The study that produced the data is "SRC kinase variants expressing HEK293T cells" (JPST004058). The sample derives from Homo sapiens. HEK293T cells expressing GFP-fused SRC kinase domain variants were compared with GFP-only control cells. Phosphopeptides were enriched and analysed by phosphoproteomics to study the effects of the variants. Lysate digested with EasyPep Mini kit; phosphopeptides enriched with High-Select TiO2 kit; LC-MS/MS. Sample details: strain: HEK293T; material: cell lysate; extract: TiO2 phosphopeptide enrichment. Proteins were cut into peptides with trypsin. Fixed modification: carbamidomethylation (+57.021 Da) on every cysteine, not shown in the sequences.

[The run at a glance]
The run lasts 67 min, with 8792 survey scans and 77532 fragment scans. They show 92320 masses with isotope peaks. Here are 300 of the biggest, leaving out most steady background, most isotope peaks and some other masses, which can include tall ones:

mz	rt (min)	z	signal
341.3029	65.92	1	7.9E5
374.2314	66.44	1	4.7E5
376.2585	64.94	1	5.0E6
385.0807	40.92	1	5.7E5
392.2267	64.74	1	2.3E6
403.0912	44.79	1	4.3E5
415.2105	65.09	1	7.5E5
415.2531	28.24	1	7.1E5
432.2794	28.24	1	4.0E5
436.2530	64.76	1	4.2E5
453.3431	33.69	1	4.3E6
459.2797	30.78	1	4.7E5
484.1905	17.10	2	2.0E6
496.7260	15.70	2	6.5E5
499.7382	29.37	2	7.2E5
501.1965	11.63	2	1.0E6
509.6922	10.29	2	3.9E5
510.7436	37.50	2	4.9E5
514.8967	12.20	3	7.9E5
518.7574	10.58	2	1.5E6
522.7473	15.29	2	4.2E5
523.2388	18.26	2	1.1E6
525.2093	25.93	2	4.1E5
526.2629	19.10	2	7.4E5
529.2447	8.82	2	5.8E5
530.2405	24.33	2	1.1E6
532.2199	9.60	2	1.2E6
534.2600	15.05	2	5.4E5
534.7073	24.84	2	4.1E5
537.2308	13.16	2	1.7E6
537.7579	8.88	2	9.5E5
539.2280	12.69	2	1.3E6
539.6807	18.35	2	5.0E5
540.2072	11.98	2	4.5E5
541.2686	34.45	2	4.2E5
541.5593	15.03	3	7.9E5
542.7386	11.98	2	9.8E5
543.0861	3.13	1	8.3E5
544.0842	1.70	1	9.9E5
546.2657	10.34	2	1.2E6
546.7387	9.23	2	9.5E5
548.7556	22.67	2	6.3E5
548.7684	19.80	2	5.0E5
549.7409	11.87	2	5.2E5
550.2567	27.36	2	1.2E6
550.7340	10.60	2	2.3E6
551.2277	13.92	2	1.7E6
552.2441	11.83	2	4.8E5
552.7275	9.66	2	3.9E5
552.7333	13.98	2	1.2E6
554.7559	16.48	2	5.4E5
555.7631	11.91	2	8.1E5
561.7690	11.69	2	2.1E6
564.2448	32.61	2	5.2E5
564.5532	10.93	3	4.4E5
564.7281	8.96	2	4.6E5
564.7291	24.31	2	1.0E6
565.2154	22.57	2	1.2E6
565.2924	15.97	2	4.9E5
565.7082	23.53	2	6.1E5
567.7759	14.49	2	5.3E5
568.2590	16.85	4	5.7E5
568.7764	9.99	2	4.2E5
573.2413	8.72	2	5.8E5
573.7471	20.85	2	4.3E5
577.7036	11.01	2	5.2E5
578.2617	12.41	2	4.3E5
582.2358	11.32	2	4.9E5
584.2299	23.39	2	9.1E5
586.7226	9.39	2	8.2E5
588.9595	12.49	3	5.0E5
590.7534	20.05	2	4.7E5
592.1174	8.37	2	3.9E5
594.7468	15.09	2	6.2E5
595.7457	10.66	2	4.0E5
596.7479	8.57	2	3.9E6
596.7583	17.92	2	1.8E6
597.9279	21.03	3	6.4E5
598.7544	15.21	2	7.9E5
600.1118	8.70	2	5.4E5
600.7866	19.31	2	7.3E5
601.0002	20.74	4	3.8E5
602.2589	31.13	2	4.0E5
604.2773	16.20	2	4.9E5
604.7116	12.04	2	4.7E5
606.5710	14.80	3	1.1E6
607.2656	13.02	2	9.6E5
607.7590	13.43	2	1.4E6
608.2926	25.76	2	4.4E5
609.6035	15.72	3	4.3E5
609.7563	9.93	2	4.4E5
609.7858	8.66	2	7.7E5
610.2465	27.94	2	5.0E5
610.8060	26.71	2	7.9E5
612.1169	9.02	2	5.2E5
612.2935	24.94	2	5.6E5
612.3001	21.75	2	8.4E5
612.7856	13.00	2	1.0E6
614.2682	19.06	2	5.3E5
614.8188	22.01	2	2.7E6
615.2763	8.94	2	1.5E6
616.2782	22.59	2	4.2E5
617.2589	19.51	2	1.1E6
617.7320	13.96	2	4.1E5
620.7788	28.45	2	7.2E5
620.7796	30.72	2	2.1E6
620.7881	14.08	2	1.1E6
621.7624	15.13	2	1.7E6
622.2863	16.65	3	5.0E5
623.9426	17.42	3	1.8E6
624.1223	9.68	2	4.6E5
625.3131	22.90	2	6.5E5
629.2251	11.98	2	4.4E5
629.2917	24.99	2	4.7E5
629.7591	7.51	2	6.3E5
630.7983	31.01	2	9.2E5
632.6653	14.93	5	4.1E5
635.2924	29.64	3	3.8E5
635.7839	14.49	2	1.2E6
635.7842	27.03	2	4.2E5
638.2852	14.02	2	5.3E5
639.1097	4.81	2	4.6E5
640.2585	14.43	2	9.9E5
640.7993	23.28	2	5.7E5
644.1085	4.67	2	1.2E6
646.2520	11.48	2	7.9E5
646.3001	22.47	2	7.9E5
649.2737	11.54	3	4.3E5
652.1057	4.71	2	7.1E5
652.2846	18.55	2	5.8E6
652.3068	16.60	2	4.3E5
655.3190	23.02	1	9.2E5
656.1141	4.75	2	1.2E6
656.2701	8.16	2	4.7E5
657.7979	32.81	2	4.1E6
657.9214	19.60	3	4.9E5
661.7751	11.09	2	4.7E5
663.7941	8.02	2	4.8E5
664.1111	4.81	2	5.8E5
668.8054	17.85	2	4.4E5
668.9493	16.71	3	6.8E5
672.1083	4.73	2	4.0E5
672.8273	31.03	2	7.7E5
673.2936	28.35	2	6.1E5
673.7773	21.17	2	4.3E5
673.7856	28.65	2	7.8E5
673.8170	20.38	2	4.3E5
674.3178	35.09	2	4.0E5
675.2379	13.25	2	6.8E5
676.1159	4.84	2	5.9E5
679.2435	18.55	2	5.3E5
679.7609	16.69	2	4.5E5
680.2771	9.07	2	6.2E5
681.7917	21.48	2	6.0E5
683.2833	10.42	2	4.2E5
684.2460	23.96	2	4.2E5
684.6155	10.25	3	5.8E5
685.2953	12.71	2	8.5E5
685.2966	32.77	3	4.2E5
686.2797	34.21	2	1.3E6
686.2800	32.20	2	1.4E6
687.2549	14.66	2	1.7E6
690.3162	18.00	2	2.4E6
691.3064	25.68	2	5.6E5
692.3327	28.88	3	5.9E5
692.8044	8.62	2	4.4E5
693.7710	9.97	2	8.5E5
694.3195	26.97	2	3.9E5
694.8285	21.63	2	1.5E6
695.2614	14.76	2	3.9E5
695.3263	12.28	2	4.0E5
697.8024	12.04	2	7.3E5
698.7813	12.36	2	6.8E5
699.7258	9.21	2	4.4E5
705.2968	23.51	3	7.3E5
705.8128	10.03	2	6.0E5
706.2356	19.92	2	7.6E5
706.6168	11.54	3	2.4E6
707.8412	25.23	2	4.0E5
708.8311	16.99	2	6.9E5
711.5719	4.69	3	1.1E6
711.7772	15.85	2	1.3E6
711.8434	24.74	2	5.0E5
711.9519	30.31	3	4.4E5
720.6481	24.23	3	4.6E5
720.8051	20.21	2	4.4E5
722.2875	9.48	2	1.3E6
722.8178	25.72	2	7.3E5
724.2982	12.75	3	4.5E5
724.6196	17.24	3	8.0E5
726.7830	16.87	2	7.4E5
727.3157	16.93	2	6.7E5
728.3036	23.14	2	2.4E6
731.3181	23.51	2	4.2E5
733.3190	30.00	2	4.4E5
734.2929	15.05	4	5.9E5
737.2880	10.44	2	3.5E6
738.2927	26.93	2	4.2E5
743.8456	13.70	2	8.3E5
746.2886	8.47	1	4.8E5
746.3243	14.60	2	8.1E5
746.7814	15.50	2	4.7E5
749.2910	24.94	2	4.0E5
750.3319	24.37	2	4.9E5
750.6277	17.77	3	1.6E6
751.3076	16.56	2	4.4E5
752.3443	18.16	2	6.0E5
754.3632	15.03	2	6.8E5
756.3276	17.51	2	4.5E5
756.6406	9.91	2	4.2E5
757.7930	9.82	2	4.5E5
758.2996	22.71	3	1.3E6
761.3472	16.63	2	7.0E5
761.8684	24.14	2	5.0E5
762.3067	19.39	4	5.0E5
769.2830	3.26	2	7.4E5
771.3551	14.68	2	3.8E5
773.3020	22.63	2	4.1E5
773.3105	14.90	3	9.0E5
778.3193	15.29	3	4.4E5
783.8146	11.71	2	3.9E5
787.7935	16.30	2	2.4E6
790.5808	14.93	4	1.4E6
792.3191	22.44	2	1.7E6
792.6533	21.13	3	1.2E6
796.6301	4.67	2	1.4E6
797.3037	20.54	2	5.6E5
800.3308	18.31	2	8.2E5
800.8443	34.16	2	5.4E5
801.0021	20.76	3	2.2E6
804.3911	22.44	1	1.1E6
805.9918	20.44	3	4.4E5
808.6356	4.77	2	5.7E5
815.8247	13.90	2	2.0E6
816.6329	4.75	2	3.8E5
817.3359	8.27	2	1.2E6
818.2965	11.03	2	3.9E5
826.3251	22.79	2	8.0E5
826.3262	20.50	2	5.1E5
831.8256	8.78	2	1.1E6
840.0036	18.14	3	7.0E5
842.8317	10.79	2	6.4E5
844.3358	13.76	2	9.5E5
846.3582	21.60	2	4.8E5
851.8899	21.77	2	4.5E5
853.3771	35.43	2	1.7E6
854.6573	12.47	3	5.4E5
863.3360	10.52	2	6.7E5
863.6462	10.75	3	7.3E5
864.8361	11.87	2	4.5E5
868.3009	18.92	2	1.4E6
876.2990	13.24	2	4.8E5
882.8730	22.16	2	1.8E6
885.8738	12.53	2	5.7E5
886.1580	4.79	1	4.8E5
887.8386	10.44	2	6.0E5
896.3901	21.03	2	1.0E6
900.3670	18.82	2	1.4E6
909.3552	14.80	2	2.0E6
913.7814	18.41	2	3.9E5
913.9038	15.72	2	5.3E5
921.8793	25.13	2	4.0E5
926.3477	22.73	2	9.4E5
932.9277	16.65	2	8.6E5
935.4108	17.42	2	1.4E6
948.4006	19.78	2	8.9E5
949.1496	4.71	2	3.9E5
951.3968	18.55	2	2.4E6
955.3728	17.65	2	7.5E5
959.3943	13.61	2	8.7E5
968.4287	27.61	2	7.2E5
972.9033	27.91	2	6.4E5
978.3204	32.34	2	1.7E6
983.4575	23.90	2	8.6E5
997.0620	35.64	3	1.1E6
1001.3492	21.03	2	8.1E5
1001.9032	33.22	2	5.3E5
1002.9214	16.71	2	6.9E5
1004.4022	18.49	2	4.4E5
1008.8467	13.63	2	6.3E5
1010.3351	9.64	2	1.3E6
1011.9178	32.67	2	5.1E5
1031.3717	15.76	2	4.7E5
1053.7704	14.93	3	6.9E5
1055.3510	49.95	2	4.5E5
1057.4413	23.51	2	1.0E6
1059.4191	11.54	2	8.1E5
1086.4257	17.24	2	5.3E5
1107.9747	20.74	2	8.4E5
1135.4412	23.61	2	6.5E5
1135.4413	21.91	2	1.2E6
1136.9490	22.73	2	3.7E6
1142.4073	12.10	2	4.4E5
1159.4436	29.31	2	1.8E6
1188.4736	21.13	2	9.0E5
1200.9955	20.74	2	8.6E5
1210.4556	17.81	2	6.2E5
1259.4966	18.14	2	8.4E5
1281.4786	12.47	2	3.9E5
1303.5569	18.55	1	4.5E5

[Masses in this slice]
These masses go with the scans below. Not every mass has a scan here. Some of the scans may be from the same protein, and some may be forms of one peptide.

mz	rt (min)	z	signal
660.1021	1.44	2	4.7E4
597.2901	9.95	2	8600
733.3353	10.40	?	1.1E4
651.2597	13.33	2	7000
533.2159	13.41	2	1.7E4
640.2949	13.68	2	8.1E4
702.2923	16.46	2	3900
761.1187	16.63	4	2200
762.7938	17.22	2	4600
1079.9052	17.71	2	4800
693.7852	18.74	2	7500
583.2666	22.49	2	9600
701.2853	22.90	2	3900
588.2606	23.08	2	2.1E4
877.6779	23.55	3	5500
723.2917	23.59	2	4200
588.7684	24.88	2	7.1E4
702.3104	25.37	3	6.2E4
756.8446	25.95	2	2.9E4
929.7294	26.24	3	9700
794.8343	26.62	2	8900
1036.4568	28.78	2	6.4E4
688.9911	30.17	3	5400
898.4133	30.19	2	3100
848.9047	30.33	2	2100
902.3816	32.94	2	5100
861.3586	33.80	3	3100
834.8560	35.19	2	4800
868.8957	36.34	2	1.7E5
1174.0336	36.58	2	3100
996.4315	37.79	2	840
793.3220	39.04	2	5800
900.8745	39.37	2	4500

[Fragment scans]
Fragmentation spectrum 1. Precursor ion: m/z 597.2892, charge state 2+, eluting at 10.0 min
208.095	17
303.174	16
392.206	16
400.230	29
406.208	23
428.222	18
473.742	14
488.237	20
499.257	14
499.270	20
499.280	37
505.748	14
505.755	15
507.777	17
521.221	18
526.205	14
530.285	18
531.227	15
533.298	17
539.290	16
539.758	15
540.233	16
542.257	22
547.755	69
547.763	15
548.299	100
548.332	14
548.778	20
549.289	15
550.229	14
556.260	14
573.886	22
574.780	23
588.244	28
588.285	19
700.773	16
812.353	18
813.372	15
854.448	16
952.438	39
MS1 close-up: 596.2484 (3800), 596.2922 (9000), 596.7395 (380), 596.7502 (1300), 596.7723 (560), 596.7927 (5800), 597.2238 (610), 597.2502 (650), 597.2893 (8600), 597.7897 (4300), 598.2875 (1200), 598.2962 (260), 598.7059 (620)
Putative IDs:
1) IIDERS(+79.97)PQR (0.90)
Source protein: Fibrous sheath-interacting protein 2 (FSIP2, Q5CZC0)
Peaks accounted for:
precursor-H3PO4++: 548.299
y3: 400.230
precursor-H2O++: 588.285
y2: 303.174

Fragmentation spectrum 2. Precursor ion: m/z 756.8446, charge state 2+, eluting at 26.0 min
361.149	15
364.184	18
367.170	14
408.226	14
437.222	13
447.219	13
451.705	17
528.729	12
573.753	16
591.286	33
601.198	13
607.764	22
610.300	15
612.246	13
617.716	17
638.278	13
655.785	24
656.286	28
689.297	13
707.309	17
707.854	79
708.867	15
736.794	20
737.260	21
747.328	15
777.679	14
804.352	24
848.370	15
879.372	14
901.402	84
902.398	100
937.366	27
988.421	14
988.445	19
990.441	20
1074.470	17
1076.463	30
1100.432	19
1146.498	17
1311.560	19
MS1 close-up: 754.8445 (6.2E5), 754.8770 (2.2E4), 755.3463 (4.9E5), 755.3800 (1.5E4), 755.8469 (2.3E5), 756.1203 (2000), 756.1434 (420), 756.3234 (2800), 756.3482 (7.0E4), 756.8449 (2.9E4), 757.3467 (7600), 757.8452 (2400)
Putative IDs:
1) VAELYSIHNS(+79.97)GDK (0.85)
Source protein: Cytospin-A (SPECC1L, Q69YQ0)
Peaks accounted for:
precursor-H3PO4++: 707.854
y8: 937.366
y6: 737.260
y9: 1100.432
y12++: 707.309

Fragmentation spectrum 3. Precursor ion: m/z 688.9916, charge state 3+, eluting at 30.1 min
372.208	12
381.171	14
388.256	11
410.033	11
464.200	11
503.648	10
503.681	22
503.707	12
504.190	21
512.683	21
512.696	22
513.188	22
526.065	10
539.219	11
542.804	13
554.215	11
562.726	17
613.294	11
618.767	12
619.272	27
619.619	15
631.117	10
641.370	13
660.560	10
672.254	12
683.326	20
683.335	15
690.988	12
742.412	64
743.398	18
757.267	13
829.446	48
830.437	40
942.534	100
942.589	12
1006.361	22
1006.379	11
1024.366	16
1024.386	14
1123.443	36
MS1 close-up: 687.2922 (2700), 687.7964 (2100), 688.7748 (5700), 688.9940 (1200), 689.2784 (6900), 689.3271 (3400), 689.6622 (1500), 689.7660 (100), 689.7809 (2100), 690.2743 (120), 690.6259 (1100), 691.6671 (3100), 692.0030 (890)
Putative IDs:
1) RAS(+79.97)PNSDDTVLSPQELQK (0.60)
2) RASPNS(+79.97)DDTVLSPQELQK (0.30)
The doubt is over which residue is modified.
Source protein: Armadillo repeat-containing X-linked protein 3 (ARMCX3, Q9UH62)
Peaks accounted for (top candidate):
y8: 942.534
y6: 742.412
y7: 829.446
b10: 1123.443
b9-H2O++: 503.681
b9++: 512.696
b9-H2O: 1006.361
precursor-NH3+++: 683.326
b9: 1024.366
b11++: 618.767
y3: 388.256
b12-H3PO4++: 613.294

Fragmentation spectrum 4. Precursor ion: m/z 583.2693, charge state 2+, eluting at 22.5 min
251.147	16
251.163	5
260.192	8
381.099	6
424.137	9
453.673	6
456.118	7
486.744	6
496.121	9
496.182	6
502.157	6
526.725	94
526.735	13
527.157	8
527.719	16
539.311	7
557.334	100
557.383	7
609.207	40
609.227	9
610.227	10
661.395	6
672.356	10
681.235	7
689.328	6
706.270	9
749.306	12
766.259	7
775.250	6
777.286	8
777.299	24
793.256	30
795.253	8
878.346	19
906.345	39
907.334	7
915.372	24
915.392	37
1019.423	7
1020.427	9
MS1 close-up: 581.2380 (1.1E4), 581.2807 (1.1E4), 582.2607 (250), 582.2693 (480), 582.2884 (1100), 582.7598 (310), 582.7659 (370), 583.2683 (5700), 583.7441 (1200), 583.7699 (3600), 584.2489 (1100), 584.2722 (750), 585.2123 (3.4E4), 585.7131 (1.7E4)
Putative IDs:
1) LHY(+79.97)DPAELK (0.99)
Source protein: Phosphorylase b kinase regulatory subunit alpha, liver isoform (PHKA2, P46019)
Peaks accounted for:
y5: 557.334
y8++: 526.725
b4: 609.207
b7: 906.345
y7: 915.392
b6: 777.299
a7: 878.346
b2: 251.147
a6: 749.306
y6: 672.356
b5: 706.270
internal HY(+79.97)D: 496.121
b8 13C: 1020.427
y2: 260.192
internal Y(+79.97)DPA: 527.157
b8: 1019.423
internal Y(+79.97)DP: 456.118
y5-H2O: 539.311
b7++: 453.673

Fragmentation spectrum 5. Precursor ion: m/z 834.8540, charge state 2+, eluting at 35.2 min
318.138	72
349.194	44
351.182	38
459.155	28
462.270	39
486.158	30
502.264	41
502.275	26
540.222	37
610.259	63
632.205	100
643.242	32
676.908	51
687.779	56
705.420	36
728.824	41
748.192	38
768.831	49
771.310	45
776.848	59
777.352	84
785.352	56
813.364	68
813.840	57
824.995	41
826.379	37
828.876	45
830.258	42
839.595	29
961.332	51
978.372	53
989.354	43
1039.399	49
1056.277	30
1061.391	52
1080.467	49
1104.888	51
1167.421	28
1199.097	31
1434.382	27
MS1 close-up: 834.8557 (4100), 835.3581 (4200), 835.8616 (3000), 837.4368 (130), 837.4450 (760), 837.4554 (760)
Putative IDs:
1) KLEMEDY(+79.97)PSFMAK (0.85)
Source protein: Protein AATF (AATF, Q9NY61)
Peaks accounted for:
y3: 349.194
b7: 989.354
y9: 1167.421
b4: 502.275

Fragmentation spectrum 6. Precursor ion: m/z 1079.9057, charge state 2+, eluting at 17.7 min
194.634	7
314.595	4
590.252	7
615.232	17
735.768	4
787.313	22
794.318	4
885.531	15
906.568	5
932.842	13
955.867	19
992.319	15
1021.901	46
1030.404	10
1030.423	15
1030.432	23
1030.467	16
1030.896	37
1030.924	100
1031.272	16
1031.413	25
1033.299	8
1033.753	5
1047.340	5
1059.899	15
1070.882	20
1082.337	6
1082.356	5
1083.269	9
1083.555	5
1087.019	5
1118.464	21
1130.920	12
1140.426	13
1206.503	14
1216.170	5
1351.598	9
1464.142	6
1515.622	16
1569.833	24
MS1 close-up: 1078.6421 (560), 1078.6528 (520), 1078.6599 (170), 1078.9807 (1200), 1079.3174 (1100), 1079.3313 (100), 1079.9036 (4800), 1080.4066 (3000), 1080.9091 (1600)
Putative IDs:
1) GSEGSQS(+79.97)PGSSVDDAEDDPSR (0.30)
2) GSEGSQSPGSS(+79.97)VDDAEDDPSR (0.15)
3) GSEGSQSPGSSVDDAEDDPS(+79.97)R (0.10)
4) GSEGSQSPGS(+79.97)SVDDAEDDPSR (0.05)
The doubt is over which residue is modified.
Source protein: Zinc finger protein ZFPM1 (ZFPM1, Q8IX07), if the peptide is right
Peaks accounted for (top candidate):
precursor-H3PO4++: 1030.924
y10: 1118.464
precursor-H2O++: 1070.882
b7-H3PO4: 615.232
y15-H3PO4: 1515.622
b12: 1140.426

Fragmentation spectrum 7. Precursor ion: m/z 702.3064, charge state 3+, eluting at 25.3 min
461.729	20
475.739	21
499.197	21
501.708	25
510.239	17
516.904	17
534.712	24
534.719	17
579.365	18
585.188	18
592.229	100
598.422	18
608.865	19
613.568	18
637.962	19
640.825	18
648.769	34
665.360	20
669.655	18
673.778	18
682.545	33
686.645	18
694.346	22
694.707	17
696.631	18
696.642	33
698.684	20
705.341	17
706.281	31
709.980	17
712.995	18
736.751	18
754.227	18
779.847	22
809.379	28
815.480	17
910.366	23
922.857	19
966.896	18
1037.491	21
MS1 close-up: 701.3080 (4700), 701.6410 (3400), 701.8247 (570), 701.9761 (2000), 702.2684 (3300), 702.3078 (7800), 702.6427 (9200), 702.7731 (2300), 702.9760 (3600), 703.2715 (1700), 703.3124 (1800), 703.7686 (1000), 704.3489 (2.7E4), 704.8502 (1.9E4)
Putative IDs:
1) RRPY(+79.97)NDDADIDYINER (0.90)
Source protein: Pre-mRNA-splicing factor SYF2 (SYF2, O95926)
Peaks accounted for:
b9++: 592.229
b10++: 648.769
b11++: 706.281
y6: 809.379
y5: 694.346
b7++: 499.197
y8: 1037.491
y7++: 461.729
precursor-NH3+++: 696.631
precursor-H3PO4+++: 669.655
b8++: 534.719
y8-H2O++: 510.239

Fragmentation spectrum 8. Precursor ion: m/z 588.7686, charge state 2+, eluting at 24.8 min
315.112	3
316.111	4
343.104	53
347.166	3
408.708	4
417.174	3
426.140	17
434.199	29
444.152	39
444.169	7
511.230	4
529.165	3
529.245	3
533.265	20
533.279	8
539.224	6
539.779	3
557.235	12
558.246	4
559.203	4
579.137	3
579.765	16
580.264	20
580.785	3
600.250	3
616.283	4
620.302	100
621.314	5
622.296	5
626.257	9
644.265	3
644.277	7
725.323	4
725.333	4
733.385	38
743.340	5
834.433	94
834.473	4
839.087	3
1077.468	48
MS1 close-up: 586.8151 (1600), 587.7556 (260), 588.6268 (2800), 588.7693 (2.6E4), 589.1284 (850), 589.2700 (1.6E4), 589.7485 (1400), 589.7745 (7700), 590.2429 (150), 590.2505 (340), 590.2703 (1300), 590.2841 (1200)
Putative IDs:
1) VY(+79.97)TLSVSGDR (0.99)
Source protein: Mitotic checkpoint protein BUB3 (BUB3, O43684)
Peaks accounted for:
y6: 620.302
y8: 834.433
b2: 343.104
y9: 1077.468
b3: 444.152
y7: 733.385
y4: 434.199
precursor-NH3++: 580.264
y5: 533.265
b3-H2O: 426.140
precursor-H2O++: 579.765
b4: 557.235
b5-H2O: 626.257
y9++: 539.224
b6: 743.340
y8-H2O++: 408.708
b6-H2O: 725.323
y4-NH3: 417.174
a4: 529.245
precursor-H3PO4++: 539.779
a2: 315.112
y3: 347.166
b5: 644.265

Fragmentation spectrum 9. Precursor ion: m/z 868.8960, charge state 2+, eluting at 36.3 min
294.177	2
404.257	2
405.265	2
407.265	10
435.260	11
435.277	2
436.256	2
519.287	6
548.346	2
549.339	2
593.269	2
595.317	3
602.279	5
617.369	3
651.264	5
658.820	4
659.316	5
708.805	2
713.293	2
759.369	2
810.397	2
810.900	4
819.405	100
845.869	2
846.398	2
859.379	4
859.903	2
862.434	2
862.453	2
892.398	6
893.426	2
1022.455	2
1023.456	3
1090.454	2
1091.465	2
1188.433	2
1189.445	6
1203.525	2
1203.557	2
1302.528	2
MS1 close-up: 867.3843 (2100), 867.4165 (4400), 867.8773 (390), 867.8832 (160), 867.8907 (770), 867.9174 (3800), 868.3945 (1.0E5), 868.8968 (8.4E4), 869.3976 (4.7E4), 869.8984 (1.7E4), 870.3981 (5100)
Putative IDs:
1) AQVVHLLS(+79.97)TMDSPAST (0.20)
2) NTTALFSQFVS(+79.97)GNNR as its M+1 isotope (0.10)
Peaks accounted for (top candidate):
precursor-H2O++: 859.903

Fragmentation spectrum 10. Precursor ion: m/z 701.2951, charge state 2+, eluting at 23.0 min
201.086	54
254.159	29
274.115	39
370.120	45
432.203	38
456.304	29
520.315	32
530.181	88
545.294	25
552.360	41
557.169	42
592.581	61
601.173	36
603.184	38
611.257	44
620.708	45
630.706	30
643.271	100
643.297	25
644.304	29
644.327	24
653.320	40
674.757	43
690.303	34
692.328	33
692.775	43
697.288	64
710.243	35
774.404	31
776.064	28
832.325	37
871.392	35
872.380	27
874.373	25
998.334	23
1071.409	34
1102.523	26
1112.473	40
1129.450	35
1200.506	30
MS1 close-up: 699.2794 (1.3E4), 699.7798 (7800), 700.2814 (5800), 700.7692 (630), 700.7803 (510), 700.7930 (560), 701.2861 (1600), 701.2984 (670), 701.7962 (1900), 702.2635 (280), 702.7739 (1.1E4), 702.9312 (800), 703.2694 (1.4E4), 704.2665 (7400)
Putative IDs:
1) NSAEEEVLSS(+79.97)EK (0.75)
2) NSAEEEVLS(+79.97)SEK (0.15)
The doubt is over which residue is modified.
Source protein: PHD finger protein 14 (PHF14, O94880)
Peaks accounted for (top candidate):
y5: 643.271
y4: 530.181
precursor-NH3++: 692.775
y4-H3PO4: 432.203
y7: 871.392
y9: 1129.450
y10: 1200.506
y10-H3PO4: 1102.523
y5-H3PO4: 545.294

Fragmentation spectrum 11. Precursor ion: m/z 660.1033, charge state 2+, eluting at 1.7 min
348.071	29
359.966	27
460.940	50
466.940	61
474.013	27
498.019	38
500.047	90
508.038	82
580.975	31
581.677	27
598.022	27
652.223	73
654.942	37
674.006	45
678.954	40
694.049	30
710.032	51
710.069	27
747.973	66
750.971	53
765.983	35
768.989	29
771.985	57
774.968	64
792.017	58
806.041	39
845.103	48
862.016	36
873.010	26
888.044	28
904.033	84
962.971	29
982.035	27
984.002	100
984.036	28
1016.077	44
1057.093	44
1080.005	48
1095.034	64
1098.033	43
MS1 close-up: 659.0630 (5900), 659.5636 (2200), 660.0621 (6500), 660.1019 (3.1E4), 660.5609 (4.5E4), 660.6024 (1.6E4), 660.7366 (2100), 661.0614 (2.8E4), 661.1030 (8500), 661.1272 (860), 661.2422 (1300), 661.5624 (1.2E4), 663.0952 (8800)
Putative IDs: unassigned

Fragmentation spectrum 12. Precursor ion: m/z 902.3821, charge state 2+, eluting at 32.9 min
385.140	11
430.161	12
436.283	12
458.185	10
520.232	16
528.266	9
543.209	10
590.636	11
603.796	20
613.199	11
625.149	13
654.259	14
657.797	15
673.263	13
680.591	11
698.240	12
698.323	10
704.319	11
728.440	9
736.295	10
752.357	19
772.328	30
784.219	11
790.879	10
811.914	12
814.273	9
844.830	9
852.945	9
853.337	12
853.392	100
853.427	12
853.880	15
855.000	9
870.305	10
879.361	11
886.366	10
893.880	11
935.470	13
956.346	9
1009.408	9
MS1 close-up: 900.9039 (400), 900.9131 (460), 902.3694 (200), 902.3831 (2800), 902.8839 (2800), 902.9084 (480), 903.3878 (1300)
Putative IDs:
1) GSSGNAS(+79.97)EVSVACLTER (0.45)
2) GSS(+79.97)GNASEVSVACLTER (0.05)
3) GS(+79.97)SGNASEVSVACLTER (0.05)
The doubt is over which residue is modified.
Source protein: Cytospin-A (SPECC1L, Q69YQ0), if the peptide is right
Peaks accounted for (top candidate):
precursor-H3PO4++: 853.392
y8: 935.470
precursor-NH3++: 893.880
b5-H2O: 385.140
b7-H3PO4: 543.209
b10: 956.346

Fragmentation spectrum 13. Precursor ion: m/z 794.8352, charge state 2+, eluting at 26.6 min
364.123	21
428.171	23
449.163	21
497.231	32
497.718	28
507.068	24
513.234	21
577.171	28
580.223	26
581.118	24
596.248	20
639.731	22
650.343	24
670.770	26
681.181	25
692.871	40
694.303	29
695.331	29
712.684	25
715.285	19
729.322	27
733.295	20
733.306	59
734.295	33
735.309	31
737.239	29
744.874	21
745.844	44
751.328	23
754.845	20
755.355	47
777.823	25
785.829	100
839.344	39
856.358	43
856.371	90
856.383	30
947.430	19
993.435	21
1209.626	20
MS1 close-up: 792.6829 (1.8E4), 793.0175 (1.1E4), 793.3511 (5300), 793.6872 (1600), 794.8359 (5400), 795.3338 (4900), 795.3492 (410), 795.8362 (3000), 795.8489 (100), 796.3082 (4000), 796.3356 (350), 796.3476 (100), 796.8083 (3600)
Putative IDs:
1) MTFSEHPY(+79.97)NNLR (0.90)
Source protein: Cyclin-dependent kinase 11A (CDK11A, Q9UQ88) (or a close relative)
Peaks accounted for:
precursor-H2O++: 785.829
y6: 856.371
precursor-H3PO4++: 745.844
y6-NH3: 839.344
y11++: 729.322
y7: 993.435
b6: 733.295
b5: 596.248
b6-H2O: 715.285

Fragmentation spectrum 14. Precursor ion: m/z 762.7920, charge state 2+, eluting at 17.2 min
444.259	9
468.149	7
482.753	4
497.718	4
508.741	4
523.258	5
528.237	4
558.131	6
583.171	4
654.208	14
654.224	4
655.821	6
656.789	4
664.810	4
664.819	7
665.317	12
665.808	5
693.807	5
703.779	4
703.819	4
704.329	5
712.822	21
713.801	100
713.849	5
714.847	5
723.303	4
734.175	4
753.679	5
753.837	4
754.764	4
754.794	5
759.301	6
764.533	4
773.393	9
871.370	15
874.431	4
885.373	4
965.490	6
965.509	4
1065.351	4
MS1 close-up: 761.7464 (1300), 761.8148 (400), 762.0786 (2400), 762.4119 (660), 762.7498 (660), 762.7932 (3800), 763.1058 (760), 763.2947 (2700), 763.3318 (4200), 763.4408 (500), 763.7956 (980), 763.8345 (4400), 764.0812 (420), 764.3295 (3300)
Putative IDs:
1) KGS(+79.97)DDAPYS(+79.97)PTAR (0.85)
Source protein: Lysine-specific demethylase PHF2 (PHF2, O75151)
Peaks accounted for:
precursor-H3PO4++: 713.801
y7: 871.370
b6: 654.208
y4: 444.259
y7-H3PO4: 773.393
b4: 468.149
b5: 583.171

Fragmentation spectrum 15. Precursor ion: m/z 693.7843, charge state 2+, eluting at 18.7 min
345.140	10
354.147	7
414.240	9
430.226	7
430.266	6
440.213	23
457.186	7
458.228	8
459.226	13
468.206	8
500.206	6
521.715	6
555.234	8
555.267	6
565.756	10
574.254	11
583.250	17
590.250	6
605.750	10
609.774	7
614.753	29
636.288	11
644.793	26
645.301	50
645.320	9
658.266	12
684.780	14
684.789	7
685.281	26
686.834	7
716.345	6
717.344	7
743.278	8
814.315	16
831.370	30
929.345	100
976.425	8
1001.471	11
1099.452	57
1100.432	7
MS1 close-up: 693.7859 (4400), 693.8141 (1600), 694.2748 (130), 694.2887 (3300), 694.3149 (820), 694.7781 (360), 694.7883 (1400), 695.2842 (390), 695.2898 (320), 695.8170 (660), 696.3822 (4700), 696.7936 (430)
Putative IDs:
1) ASEGLDACAS(+79.97)PTK (0.75)
2) ASEGLDACASPT(+79.97)K (0.20)
The doubt is over which residue is modified.
Source protein: Zinc finger protein 516 (ZNF516, Q92618)
Peaks accounted for (top candidate):
y8: 929.345
y10: 1099.452
y6-H3PO4: 645.301
y8-H3PO4: 831.370
y11++: 614.753
precursor-NH3++: 685.281
precursor-H3PO4++: 644.793
b5-H2O: 440.213
y5: 583.250
y7: 814.315
precursor-H2O++: 684.780
y12++: 658.266
y10-H3PO4: 1001.471
b4: 345.140
y11-H3PO4++: 565.756
y11-H2O++: 605.750
y4-H3PO4: 414.240
y6: 743.278
b6-H2O: 555.234
b5: 458.228
y7-H3PO4: 716.345
y9++: 521.715

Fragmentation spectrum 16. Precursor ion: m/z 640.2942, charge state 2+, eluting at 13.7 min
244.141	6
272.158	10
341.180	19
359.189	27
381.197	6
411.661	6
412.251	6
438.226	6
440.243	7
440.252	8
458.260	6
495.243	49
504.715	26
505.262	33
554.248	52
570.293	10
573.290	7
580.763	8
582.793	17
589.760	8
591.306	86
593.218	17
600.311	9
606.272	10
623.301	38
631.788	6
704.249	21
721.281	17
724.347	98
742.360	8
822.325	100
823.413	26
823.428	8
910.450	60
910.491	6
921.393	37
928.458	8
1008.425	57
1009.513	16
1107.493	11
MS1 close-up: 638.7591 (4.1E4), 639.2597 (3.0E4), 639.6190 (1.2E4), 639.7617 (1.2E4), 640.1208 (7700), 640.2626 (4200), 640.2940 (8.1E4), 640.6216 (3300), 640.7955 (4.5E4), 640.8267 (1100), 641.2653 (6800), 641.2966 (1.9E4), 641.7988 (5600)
Putative IDs:
1) TAVSVTQGGHS(+79.97)R (0.99)
Source protein: Pre-B-cell leukemia transcription factor 2 (PBX2, P40425)
Peaks accounted for:
y7: 822.325
y7-H3PO4: 724.347
precursor-H3PO4++: 591.306
y9-H3PO4: 910.450
y9: 1008.425
y10++: 554.248
y5-H3PO4: 495.243
y6-H3PO4: 623.301
y8: 921.393
y10-H3PO4++: 505.262
b4: 359.189
y9++: 504.715
y8-H3PO4: 823.413
y6-NH3: 704.249
b4-H2O: 341.180
y6: 721.281
y5: 593.218
y10-H3PO4: 1009.513
y10: 1107.493
b3: 272.158
y11++: 589.760
b5-H2O: 440.252
y11-H2O++: 580.763
b5: 458.260
y3-H3PO4: 381.197
y4-H3PO4: 438.226
y7++: 411.661
y2-H3PO4: 244.141

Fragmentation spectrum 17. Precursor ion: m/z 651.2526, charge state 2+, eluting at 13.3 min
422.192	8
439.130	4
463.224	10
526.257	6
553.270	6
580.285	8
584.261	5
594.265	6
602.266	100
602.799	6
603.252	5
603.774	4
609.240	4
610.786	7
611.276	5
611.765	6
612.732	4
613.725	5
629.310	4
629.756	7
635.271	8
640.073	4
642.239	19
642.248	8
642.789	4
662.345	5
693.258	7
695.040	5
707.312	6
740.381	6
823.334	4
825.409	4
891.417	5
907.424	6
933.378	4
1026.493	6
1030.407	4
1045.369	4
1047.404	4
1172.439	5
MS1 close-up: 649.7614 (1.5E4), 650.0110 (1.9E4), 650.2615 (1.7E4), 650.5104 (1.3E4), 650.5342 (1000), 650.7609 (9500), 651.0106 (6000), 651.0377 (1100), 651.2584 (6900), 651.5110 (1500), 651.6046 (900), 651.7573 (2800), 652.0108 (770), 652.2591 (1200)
Putative IDs:
1) RDS(+79.97)LGTY(+79.97)SSR (0.50)
2) RDS(+79.97)LGTYS(+79.97)SR (0.15)
3) RDS(+79.97)LGTYSS(+79.97)R (0.15)
The doubt is over which residue is modified.
Source protein: 182 kDa tankyrase-1-binding protein (TNKS1BP1, Q9C0C2), if the peptide is right
Peaks accounted for (top candidate):
precursor-H3PO4++: 602.266
precursor-H2O++: 642.248
y5: 693.258
b3: 439.130
b5: 609.240
y9-H3PO4: 1047.404

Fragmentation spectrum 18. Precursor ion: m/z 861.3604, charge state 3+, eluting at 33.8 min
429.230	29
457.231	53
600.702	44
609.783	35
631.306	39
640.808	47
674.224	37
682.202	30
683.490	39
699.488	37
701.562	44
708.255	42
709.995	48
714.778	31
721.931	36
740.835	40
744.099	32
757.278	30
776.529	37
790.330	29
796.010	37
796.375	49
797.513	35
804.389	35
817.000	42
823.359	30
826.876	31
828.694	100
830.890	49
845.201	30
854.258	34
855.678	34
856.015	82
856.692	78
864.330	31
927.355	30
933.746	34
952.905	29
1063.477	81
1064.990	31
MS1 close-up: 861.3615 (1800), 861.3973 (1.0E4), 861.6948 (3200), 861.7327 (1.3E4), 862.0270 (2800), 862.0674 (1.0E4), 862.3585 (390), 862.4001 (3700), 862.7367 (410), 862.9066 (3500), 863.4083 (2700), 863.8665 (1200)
Putative IDs:
1) VNSNGKES(+79.97)PGSSEFFQEAVS(+79.97)HGK (0.25)
2) VNSNGKES(+79.97)PGSS(+79.97)EFFQEAVSHGK (0.10)
3) VNSNGKESPGSS(+79.97)EFFQEAVS(+79.97)HGK (0.05)
4) VNSNGKESPGS(+79.97)SEFFQEAVS(+79.97)HGK (0.05)
The doubt is over which residue is modified.
Source protein: Mesoderm induction early response protein 1 (MIER1, Q8N108), if the peptide is right
Peaks accounted for (top candidate):
precursor-H3PO4+++: 828.694
precursor-NH3+++ 13C: 856.015
precursor-NH3+++: 855.678
y16++: 927.355
b17++: 952.905

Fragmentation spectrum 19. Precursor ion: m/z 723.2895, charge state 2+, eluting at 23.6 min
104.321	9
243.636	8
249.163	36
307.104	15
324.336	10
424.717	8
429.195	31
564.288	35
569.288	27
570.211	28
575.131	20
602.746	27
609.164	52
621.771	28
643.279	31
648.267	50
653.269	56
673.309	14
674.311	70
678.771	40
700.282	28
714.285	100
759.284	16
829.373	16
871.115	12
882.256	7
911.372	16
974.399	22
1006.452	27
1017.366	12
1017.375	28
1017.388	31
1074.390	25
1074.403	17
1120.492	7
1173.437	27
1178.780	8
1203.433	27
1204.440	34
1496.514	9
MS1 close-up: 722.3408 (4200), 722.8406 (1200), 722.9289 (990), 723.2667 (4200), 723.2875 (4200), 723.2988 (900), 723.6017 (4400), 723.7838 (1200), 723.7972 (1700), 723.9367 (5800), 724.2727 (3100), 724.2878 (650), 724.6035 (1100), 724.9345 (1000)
Putative IDs:
1) IEEGTY(+79.97)GVVY(+79.97)R (0.90)
Source protein: Cyclin-dependent kinase 11A (CDK11A, Q9UQ88) (or a close relative)
Peaks accounted for:
precursor-H2O++: 714.285
precursor-H3PO4++: 674.311
y9 13C: 1204.440
b4: 429.195
y7: 1017.388
y9: 1203.433
y8: 1074.403
b8-H2O: 911.372
y5: 673.309

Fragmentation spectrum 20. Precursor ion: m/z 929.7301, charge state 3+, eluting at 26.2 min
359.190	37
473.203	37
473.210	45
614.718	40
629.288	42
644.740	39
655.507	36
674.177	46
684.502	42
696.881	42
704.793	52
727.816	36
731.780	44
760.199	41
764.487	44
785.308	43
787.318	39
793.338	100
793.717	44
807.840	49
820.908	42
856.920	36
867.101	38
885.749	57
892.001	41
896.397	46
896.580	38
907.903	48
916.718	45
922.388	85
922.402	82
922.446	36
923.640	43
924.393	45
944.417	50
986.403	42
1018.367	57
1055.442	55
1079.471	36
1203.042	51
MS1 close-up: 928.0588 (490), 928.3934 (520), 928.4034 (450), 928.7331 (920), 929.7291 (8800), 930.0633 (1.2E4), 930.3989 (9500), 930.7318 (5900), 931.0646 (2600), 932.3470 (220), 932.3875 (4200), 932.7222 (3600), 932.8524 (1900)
Putative IDs:
1) LPQQDHTTTTDSEMEEPY(+79.97)LQESK (0.55)
Source protein: Polyhomeotic-like protein 2 (PHC2, Q8IXK0), if the peptide is right
Peaks accounted for:
b14++: 793.338
b16++: 922.388
y8-H2O: 1055.442
y7: 944.417
y11++: 731.780
b13++: 727.816

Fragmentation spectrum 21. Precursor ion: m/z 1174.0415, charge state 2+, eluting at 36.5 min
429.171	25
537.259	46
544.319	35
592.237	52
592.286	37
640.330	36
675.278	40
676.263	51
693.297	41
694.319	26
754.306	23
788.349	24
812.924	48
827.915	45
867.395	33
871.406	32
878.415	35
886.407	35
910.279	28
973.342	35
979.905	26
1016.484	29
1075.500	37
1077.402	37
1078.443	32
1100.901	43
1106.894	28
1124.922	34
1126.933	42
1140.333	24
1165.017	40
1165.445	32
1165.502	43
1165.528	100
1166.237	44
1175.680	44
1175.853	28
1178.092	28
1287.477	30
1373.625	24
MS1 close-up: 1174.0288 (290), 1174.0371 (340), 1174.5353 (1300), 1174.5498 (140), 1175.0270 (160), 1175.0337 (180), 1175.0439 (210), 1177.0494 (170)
Putative IDs:
1) EAGGNYTPALTEQEVY(+79.97)AQVAR (0.85)
Source protein: Paired amphipathic helix protein Sin3a (SIN3A, Q96ST3)
Peaks accounted for:
precursor-NH3++: 1165.528
b6: 592.237
b7-NH3: 676.263
precursor-H2O++: 1165.017
b7-H2O: 675.278
b11: 1075.500
internal PALTEQ: 640.330
y15++: 878.415
y5: 544.319
y7: 886.407
b5: 429.171
y11: 1373.625

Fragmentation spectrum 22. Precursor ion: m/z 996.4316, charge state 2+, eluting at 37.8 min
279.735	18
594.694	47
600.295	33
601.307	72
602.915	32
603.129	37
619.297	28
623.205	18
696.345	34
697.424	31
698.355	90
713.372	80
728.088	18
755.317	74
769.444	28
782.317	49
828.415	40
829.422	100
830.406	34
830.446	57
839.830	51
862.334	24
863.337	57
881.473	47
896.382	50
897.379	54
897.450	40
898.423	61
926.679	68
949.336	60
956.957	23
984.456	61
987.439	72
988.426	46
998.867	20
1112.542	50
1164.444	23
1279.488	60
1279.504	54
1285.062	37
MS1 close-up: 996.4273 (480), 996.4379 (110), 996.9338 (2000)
Putative IDs:
1) SLLDGNIDSSQY(+79.97)EDSLR (0.95)
2) SLLDGNIDSSQYEDS(+79.97)LR (0.05)
The doubt is over which residue is modified.
Source protein: Paired amphipathic helix protein Sin3a (SIN3A, Q96ST3)
Peaks accounted for (top candidate):
b7: 713.372
precursor-H2O++: 987.439
b10-H2O: 984.456
b9-NH3: 898.423
y10: 1279.488
y14++: 839.830
y15++: 896.382
b11-H2O: 1112.542
y13++: 782.317
b8: 828.415
b7-NH3: 696.345
b6: 600.295
y5: 619.297
y6: 862.334
y9: 1164.444

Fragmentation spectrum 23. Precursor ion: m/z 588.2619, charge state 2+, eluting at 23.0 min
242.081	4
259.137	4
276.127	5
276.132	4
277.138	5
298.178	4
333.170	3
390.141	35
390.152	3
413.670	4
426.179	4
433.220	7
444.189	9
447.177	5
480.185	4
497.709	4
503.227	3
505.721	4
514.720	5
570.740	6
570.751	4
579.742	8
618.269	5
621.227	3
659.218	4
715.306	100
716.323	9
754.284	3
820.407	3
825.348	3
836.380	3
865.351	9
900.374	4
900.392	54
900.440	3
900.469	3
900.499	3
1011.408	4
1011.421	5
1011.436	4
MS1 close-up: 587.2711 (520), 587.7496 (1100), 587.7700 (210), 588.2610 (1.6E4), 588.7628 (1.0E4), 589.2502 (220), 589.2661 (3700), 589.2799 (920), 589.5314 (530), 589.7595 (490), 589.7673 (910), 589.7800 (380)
Putative IDs:
1) FQGQPDIY(+79.97)K (0.99)
Source protein: Paired amphipathic helix protein Sin3a (SIN3A, Q96ST3)
Peaks accounted for:
y5: 715.306
y7: 900.392
y2: 390.141
b4-NH3: 444.189
precursor-NH3++: 579.742
y8++: 514.720
y8-NH3: 1011.421
y8-H2O++: 505.721
b2: 276.132
y6-NH3++: 413.670
b8-H2O: 1011.408
y3: 503.227
y6-H2O: 825.348

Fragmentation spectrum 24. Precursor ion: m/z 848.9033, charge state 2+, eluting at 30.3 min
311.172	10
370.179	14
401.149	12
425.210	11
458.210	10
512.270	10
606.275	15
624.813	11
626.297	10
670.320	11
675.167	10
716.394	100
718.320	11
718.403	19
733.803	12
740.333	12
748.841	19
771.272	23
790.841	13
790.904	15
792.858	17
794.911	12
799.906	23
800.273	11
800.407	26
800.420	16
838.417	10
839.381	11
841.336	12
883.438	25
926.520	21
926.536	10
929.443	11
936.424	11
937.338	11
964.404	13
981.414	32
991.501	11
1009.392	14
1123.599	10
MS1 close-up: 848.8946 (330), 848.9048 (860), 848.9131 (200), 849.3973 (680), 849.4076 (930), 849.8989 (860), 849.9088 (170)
Putative IDs:
1) LSQM(+15.99)QS(+79.97)PIPLTETR (0.90)
Source protein: Cytoplasmic tRNA 2-thiolation protein 2 (CTU2, Q2VPK5)
Peaks accounted for:
y6: 716.394
b8: 981.414
precursor-H3PO4++ 13C: 800.407
b8-H3PO4: 883.438
precursor-H3PO4++: 799.906
b6: 771.272
y12++: 748.841
y12-NH3++: 740.333
y8: 926.536
y10-H3PO4: 1123.599
b4-H2O: 458.210
b3-H2O: 311.172

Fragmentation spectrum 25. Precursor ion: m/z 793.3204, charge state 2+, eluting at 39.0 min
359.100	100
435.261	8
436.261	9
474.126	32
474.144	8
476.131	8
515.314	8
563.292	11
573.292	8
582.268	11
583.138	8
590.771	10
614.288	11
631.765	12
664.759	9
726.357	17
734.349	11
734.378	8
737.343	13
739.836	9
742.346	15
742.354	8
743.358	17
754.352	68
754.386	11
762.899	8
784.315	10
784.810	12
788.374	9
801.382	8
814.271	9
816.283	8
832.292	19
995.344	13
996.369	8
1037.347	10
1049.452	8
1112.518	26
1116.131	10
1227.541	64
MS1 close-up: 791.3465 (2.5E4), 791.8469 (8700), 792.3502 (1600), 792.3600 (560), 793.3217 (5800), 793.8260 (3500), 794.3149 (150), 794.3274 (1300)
Putative IDs:
1) DAGHPLYPFNDPY(+79.97) (0.90)
Source protein: Aldo-keto reductase family 1 member A1 (AKR1A1, P14550)
Peaks accounted for:
y2: 359.100
b7: 754.352
b11: 1227.541
y3: 474.126
b10: 1112.518
y6: 832.292
a7: 726.357
y7: 995.344
precursor-NH3++: 784.810
precursor-H2O++: 784.315
y6-H2O: 814.271

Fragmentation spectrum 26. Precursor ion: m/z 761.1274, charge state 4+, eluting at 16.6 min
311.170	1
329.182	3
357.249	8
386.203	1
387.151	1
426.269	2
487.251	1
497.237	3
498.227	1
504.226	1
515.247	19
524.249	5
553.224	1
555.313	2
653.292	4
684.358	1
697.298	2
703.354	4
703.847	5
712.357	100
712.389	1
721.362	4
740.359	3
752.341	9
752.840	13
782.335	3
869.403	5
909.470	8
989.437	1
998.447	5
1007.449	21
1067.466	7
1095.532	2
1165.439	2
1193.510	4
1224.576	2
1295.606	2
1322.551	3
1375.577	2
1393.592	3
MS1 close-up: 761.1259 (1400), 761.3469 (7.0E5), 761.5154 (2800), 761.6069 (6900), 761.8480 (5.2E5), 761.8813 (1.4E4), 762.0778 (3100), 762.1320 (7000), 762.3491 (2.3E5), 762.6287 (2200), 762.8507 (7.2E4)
Putative IDs:
1) GCRPWGS(+79.97)LLGLLGLVSAAAAAWDLAS(+79.97)LR (0.30)
2) GCRPWGSLLGLLGLVS(+79.97)AAAAAWDLAS(+79.97)LR (0.30)
The doubt is over which residue is modified.
Source protein: Torsin-2A (TOR2A, Q5JU69), if the peptide is right
Peaks accounted for (top candidate):
b17++: 909.470
y8-H2O++: 497.237
b6-NH3: 697.298
y11: 1224.576
y12: 1295.606

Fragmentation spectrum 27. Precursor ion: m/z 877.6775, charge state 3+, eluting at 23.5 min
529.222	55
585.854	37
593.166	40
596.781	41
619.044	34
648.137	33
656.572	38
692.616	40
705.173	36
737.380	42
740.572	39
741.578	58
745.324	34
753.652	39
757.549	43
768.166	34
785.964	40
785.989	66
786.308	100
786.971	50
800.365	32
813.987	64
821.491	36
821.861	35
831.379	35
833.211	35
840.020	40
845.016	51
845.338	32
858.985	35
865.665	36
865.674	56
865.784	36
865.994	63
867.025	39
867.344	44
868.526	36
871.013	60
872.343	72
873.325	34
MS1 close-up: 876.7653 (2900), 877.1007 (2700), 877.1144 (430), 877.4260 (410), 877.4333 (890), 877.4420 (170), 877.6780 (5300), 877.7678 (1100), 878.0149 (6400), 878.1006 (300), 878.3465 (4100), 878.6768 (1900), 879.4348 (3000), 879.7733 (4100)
Putative IDs: no confident match

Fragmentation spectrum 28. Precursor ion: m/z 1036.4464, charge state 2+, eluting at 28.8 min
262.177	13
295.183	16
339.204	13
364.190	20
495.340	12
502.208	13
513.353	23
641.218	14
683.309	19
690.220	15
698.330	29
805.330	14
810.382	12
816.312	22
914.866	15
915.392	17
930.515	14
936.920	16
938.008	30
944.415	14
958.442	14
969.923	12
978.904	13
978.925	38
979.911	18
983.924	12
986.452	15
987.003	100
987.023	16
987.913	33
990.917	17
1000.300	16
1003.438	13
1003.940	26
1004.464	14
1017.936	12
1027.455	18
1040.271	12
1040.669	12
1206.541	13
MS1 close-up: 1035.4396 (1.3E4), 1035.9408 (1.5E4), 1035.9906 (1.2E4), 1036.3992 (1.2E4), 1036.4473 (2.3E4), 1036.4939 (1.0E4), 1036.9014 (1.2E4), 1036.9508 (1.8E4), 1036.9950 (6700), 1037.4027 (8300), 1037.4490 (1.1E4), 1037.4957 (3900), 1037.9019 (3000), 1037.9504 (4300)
Putative IDs:
1) SLYVAEY(+79.97)HSEPVEDEKP (0.70)
2) SLYVAEYHS(+79.97)EPVEDEKP (0.20)
The doubt is over which residue is modified.
Source protein: Probable ATP-dependent RNA helicase DDX6 (DDX6, P26196)
Peaks accounted for (top candidate):
b16++: 978.925
y6-H2O: 698.330
b3: 364.190
precursor-H2O++: 1027.455
b15++: 914.866
y13++: 805.330
b16-H2O++: 969.923
y16-H2O++: 983.924

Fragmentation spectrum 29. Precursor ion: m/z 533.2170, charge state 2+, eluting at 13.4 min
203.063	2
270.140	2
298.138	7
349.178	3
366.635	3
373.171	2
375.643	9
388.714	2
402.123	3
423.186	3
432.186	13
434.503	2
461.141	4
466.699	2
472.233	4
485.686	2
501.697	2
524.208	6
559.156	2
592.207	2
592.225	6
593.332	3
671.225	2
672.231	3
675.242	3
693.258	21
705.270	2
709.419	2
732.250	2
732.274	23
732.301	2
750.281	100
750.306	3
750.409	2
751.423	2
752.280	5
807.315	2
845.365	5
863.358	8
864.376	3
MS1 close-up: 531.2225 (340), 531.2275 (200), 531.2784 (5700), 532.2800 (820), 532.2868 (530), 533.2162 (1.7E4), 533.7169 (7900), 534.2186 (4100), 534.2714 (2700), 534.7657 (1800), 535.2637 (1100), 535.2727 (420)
Putative IDs:
1) DSLGTY(+79.97)SSR (0.98)
Source protein: 182 kDa tankyrase-1-binding protein (TNKS1BP1, Q9C0C2)
Peaks accounted for:
y6: 750.281
y6-H2O: 732.274
y5: 693.258
y7++: 432.186
y6++: 375.643
y7: 863.358
b3-H2O: 298.138
precursor-H2O++: 524.208
y7-H2O: 845.365
y3: 349.178
y5-H2O: 675.242
y7-H2O++: 423.186
y6-H2O++: 366.635
b2: 203.063
y4: 592.207
b4: 373.171
y8-H2O++: 466.699

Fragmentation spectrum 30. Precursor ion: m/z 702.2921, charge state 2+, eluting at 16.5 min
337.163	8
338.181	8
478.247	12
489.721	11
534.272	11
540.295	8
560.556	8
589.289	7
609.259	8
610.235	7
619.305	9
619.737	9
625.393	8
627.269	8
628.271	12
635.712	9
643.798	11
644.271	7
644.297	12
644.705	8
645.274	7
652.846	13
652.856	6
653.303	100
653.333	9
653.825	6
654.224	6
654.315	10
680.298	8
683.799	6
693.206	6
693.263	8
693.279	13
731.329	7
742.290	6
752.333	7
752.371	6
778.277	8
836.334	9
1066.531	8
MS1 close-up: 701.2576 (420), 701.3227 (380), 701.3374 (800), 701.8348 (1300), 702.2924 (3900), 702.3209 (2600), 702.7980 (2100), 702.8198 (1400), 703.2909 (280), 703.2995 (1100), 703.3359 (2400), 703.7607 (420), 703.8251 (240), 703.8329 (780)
Putative IDs:
1) SHIAS(+79.97)PSPCPDR (0.65)
2) SHIASPS(+79.97)PCPDR (0.25)
The doubt is over which residue is modified.
Source protein: Centriole and centriolar satellite protein OFD1 (OFD1, O75665)
Peaks accounted for (top candidate):
precursor-H3PO4++: 653.303
precursor-H2O++: 693.279
b5-H3PO4: 478.247
b3: 338.181
y5: 644.271
y6: 731.329
b7-H2O: 742.290

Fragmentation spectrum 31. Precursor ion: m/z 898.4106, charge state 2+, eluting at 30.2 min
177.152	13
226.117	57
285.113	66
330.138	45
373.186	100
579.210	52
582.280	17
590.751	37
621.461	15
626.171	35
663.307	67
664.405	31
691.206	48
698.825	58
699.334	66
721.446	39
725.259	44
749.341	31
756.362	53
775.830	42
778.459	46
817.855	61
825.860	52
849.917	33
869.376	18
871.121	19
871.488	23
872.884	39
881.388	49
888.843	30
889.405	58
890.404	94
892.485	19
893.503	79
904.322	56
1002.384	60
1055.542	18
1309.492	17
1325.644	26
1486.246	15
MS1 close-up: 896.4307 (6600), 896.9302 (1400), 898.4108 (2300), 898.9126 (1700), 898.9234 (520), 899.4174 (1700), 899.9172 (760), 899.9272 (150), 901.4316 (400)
Putative IDs:
1) AQSNPY(+79.97)YNGPHLNLK (0.75)
2) AQSNPYY(+79.97)NGPHLNLK (0.15)
The doubt is over which residue is modified.
Source protein: LIM domain only protein 7 (LMO7, Q8WWI1)
Peaks accounted for (top candidate):
precursor-H2O++: 889.405
b7: 904.322
y7: 778.459
y6: 721.446
y8: 892.485
b11: 1309.492

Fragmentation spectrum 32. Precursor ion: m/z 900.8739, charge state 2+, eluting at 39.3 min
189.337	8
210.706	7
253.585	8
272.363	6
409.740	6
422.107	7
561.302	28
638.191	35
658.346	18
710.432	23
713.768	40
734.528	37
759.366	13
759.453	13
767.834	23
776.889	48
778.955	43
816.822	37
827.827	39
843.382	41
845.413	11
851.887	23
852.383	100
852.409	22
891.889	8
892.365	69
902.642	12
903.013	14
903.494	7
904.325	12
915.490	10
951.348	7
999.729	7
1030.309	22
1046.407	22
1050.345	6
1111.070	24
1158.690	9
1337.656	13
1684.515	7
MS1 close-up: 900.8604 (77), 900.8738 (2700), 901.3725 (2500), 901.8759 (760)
Putative IDs:
1) APGS(+79.97)AGHY(+79.97)ELPWVEK (0.90)
Source protein: Replication factor C subunit 2 (RFC2, P35250)
Peaks accounted for:
precursor-NH3++: 892.365
b12++: 713.768
b14++: 827.827
y13++: 816.822
y4: 561.302
precursor-H3PO4++: 851.887
y13-H3PO4++: 767.834
b9: 1030.309
y5: 658.346

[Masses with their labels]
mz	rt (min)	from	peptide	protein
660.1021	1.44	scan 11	no label	-
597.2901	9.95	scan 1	IIDERS(+79.97)PQR	FSIP2
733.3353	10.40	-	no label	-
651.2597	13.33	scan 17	RDS(+79.97)LGTY(+79.97)SSR (uncertain)	TNKS1BP1, if the peptide is right
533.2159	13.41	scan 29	DSLGTY(+79.97)SSR	TNKS1BP1
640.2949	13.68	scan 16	TAVSVTQGGHS(+79.97)R	PBX2
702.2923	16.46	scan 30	SHIAS(+79.97)PSPCPDR (site uncertain)	OFD1
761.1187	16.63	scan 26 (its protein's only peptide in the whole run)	GCRPWGS(+79.97)LLGLLGLVSAAAAAWDLAS(+79.97)LR (only a guess)	TOR2A, if the peptide is right (rests on one peptide)
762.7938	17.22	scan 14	KGS(+79.97)DDAPYS(+79.97)PTAR	PHF2
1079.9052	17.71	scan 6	GSEGSQS(+79.97)PGSSVDDAEDDPSR (only a guess)	ZFPM1, if the peptide is right
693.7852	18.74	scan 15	ASEGLDACAS(+79.97)PTK (site uncertain)	ZNF516
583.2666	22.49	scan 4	LHY(+79.97)DPAELK	PHKA2
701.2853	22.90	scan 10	NSAEEEVLSS(+79.97)EK (site uncertain)	PHF14
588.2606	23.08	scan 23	FQGQPDIY(+79.97)K	SIN3A
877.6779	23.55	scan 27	no label	-
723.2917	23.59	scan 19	IEEGTY(+79.97)GVVY(+79.97)R	CDK11A (or a close relative)
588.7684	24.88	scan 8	VY(+79.97)TLSVSGDR	BUB3
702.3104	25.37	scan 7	RRPY(+79.97)NDDADIDYINER	SYF2
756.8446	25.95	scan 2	VAELYSIHNS(+79.97)GDK	SPECC1L
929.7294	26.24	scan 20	LPQQDHTTTTDSEMEEPY(+79.97)LQESK (uncertain)	PHC2, if the peptide is right
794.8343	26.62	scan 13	MTFSEHPY(+79.97)NNLR	CDK11A (or a close relative)
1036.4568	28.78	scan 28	SLYVAEY(+79.97)HSEPVEDEKP (site uncertain)	DDX6
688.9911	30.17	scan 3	RAS(+79.97)PNSDDTVLSPQELQK (site uncertain)	ARMCX3
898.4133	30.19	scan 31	AQSNPY(+79.97)YNGPHLNLK (site uncertain)	LMO7
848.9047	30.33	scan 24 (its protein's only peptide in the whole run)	LSQM(+15.99)QS(+79.97)PIPLTETR	CTU2 (rests on one peptide)
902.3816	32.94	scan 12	GSSGNAS(+79.97)EVSVACLTER (only a guess)	SPECC1L, if the peptide is right
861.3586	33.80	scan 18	VNSNGKES(+79.97)PGSSEFFQEAVS(+79.97)HGK (only a guess)	MIER1, if the peptide is right
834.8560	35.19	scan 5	KLEMEDY(+79.97)PSFMAK	AATF
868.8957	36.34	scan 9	AQVVHLLS(+79.97)TMDSPAST (only a guess)	-
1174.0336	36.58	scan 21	EAGGNYTPALTEQEVY(+79.97)AQVAR	SIN3A
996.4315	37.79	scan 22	SLLDGNIDSSQY(+79.97)EDSLR (site uncertain)	SIN3A
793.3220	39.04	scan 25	DAGHPLYPFNDPY(+79.97)	AKR1A1
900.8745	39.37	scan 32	APGS(+79.97)AGHY(+79.97)ELPWVEK	RFC2

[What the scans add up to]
- Scans 13 and 19: 2 peptides of Cyclin-dependent kinase 11A (CDK11A, Q9UQ88). These scans cover residues 432-442 and 662-673 of its 783 residues. Each could also come from a close relative.
- Scans 21, 22 and 23: 3 peptides of Paired amphipathic helix protein Sin3a (SIN3A, Q96ST3). These scans cover residues 318-326, 344-364 and 968-984 of its 1273 residues.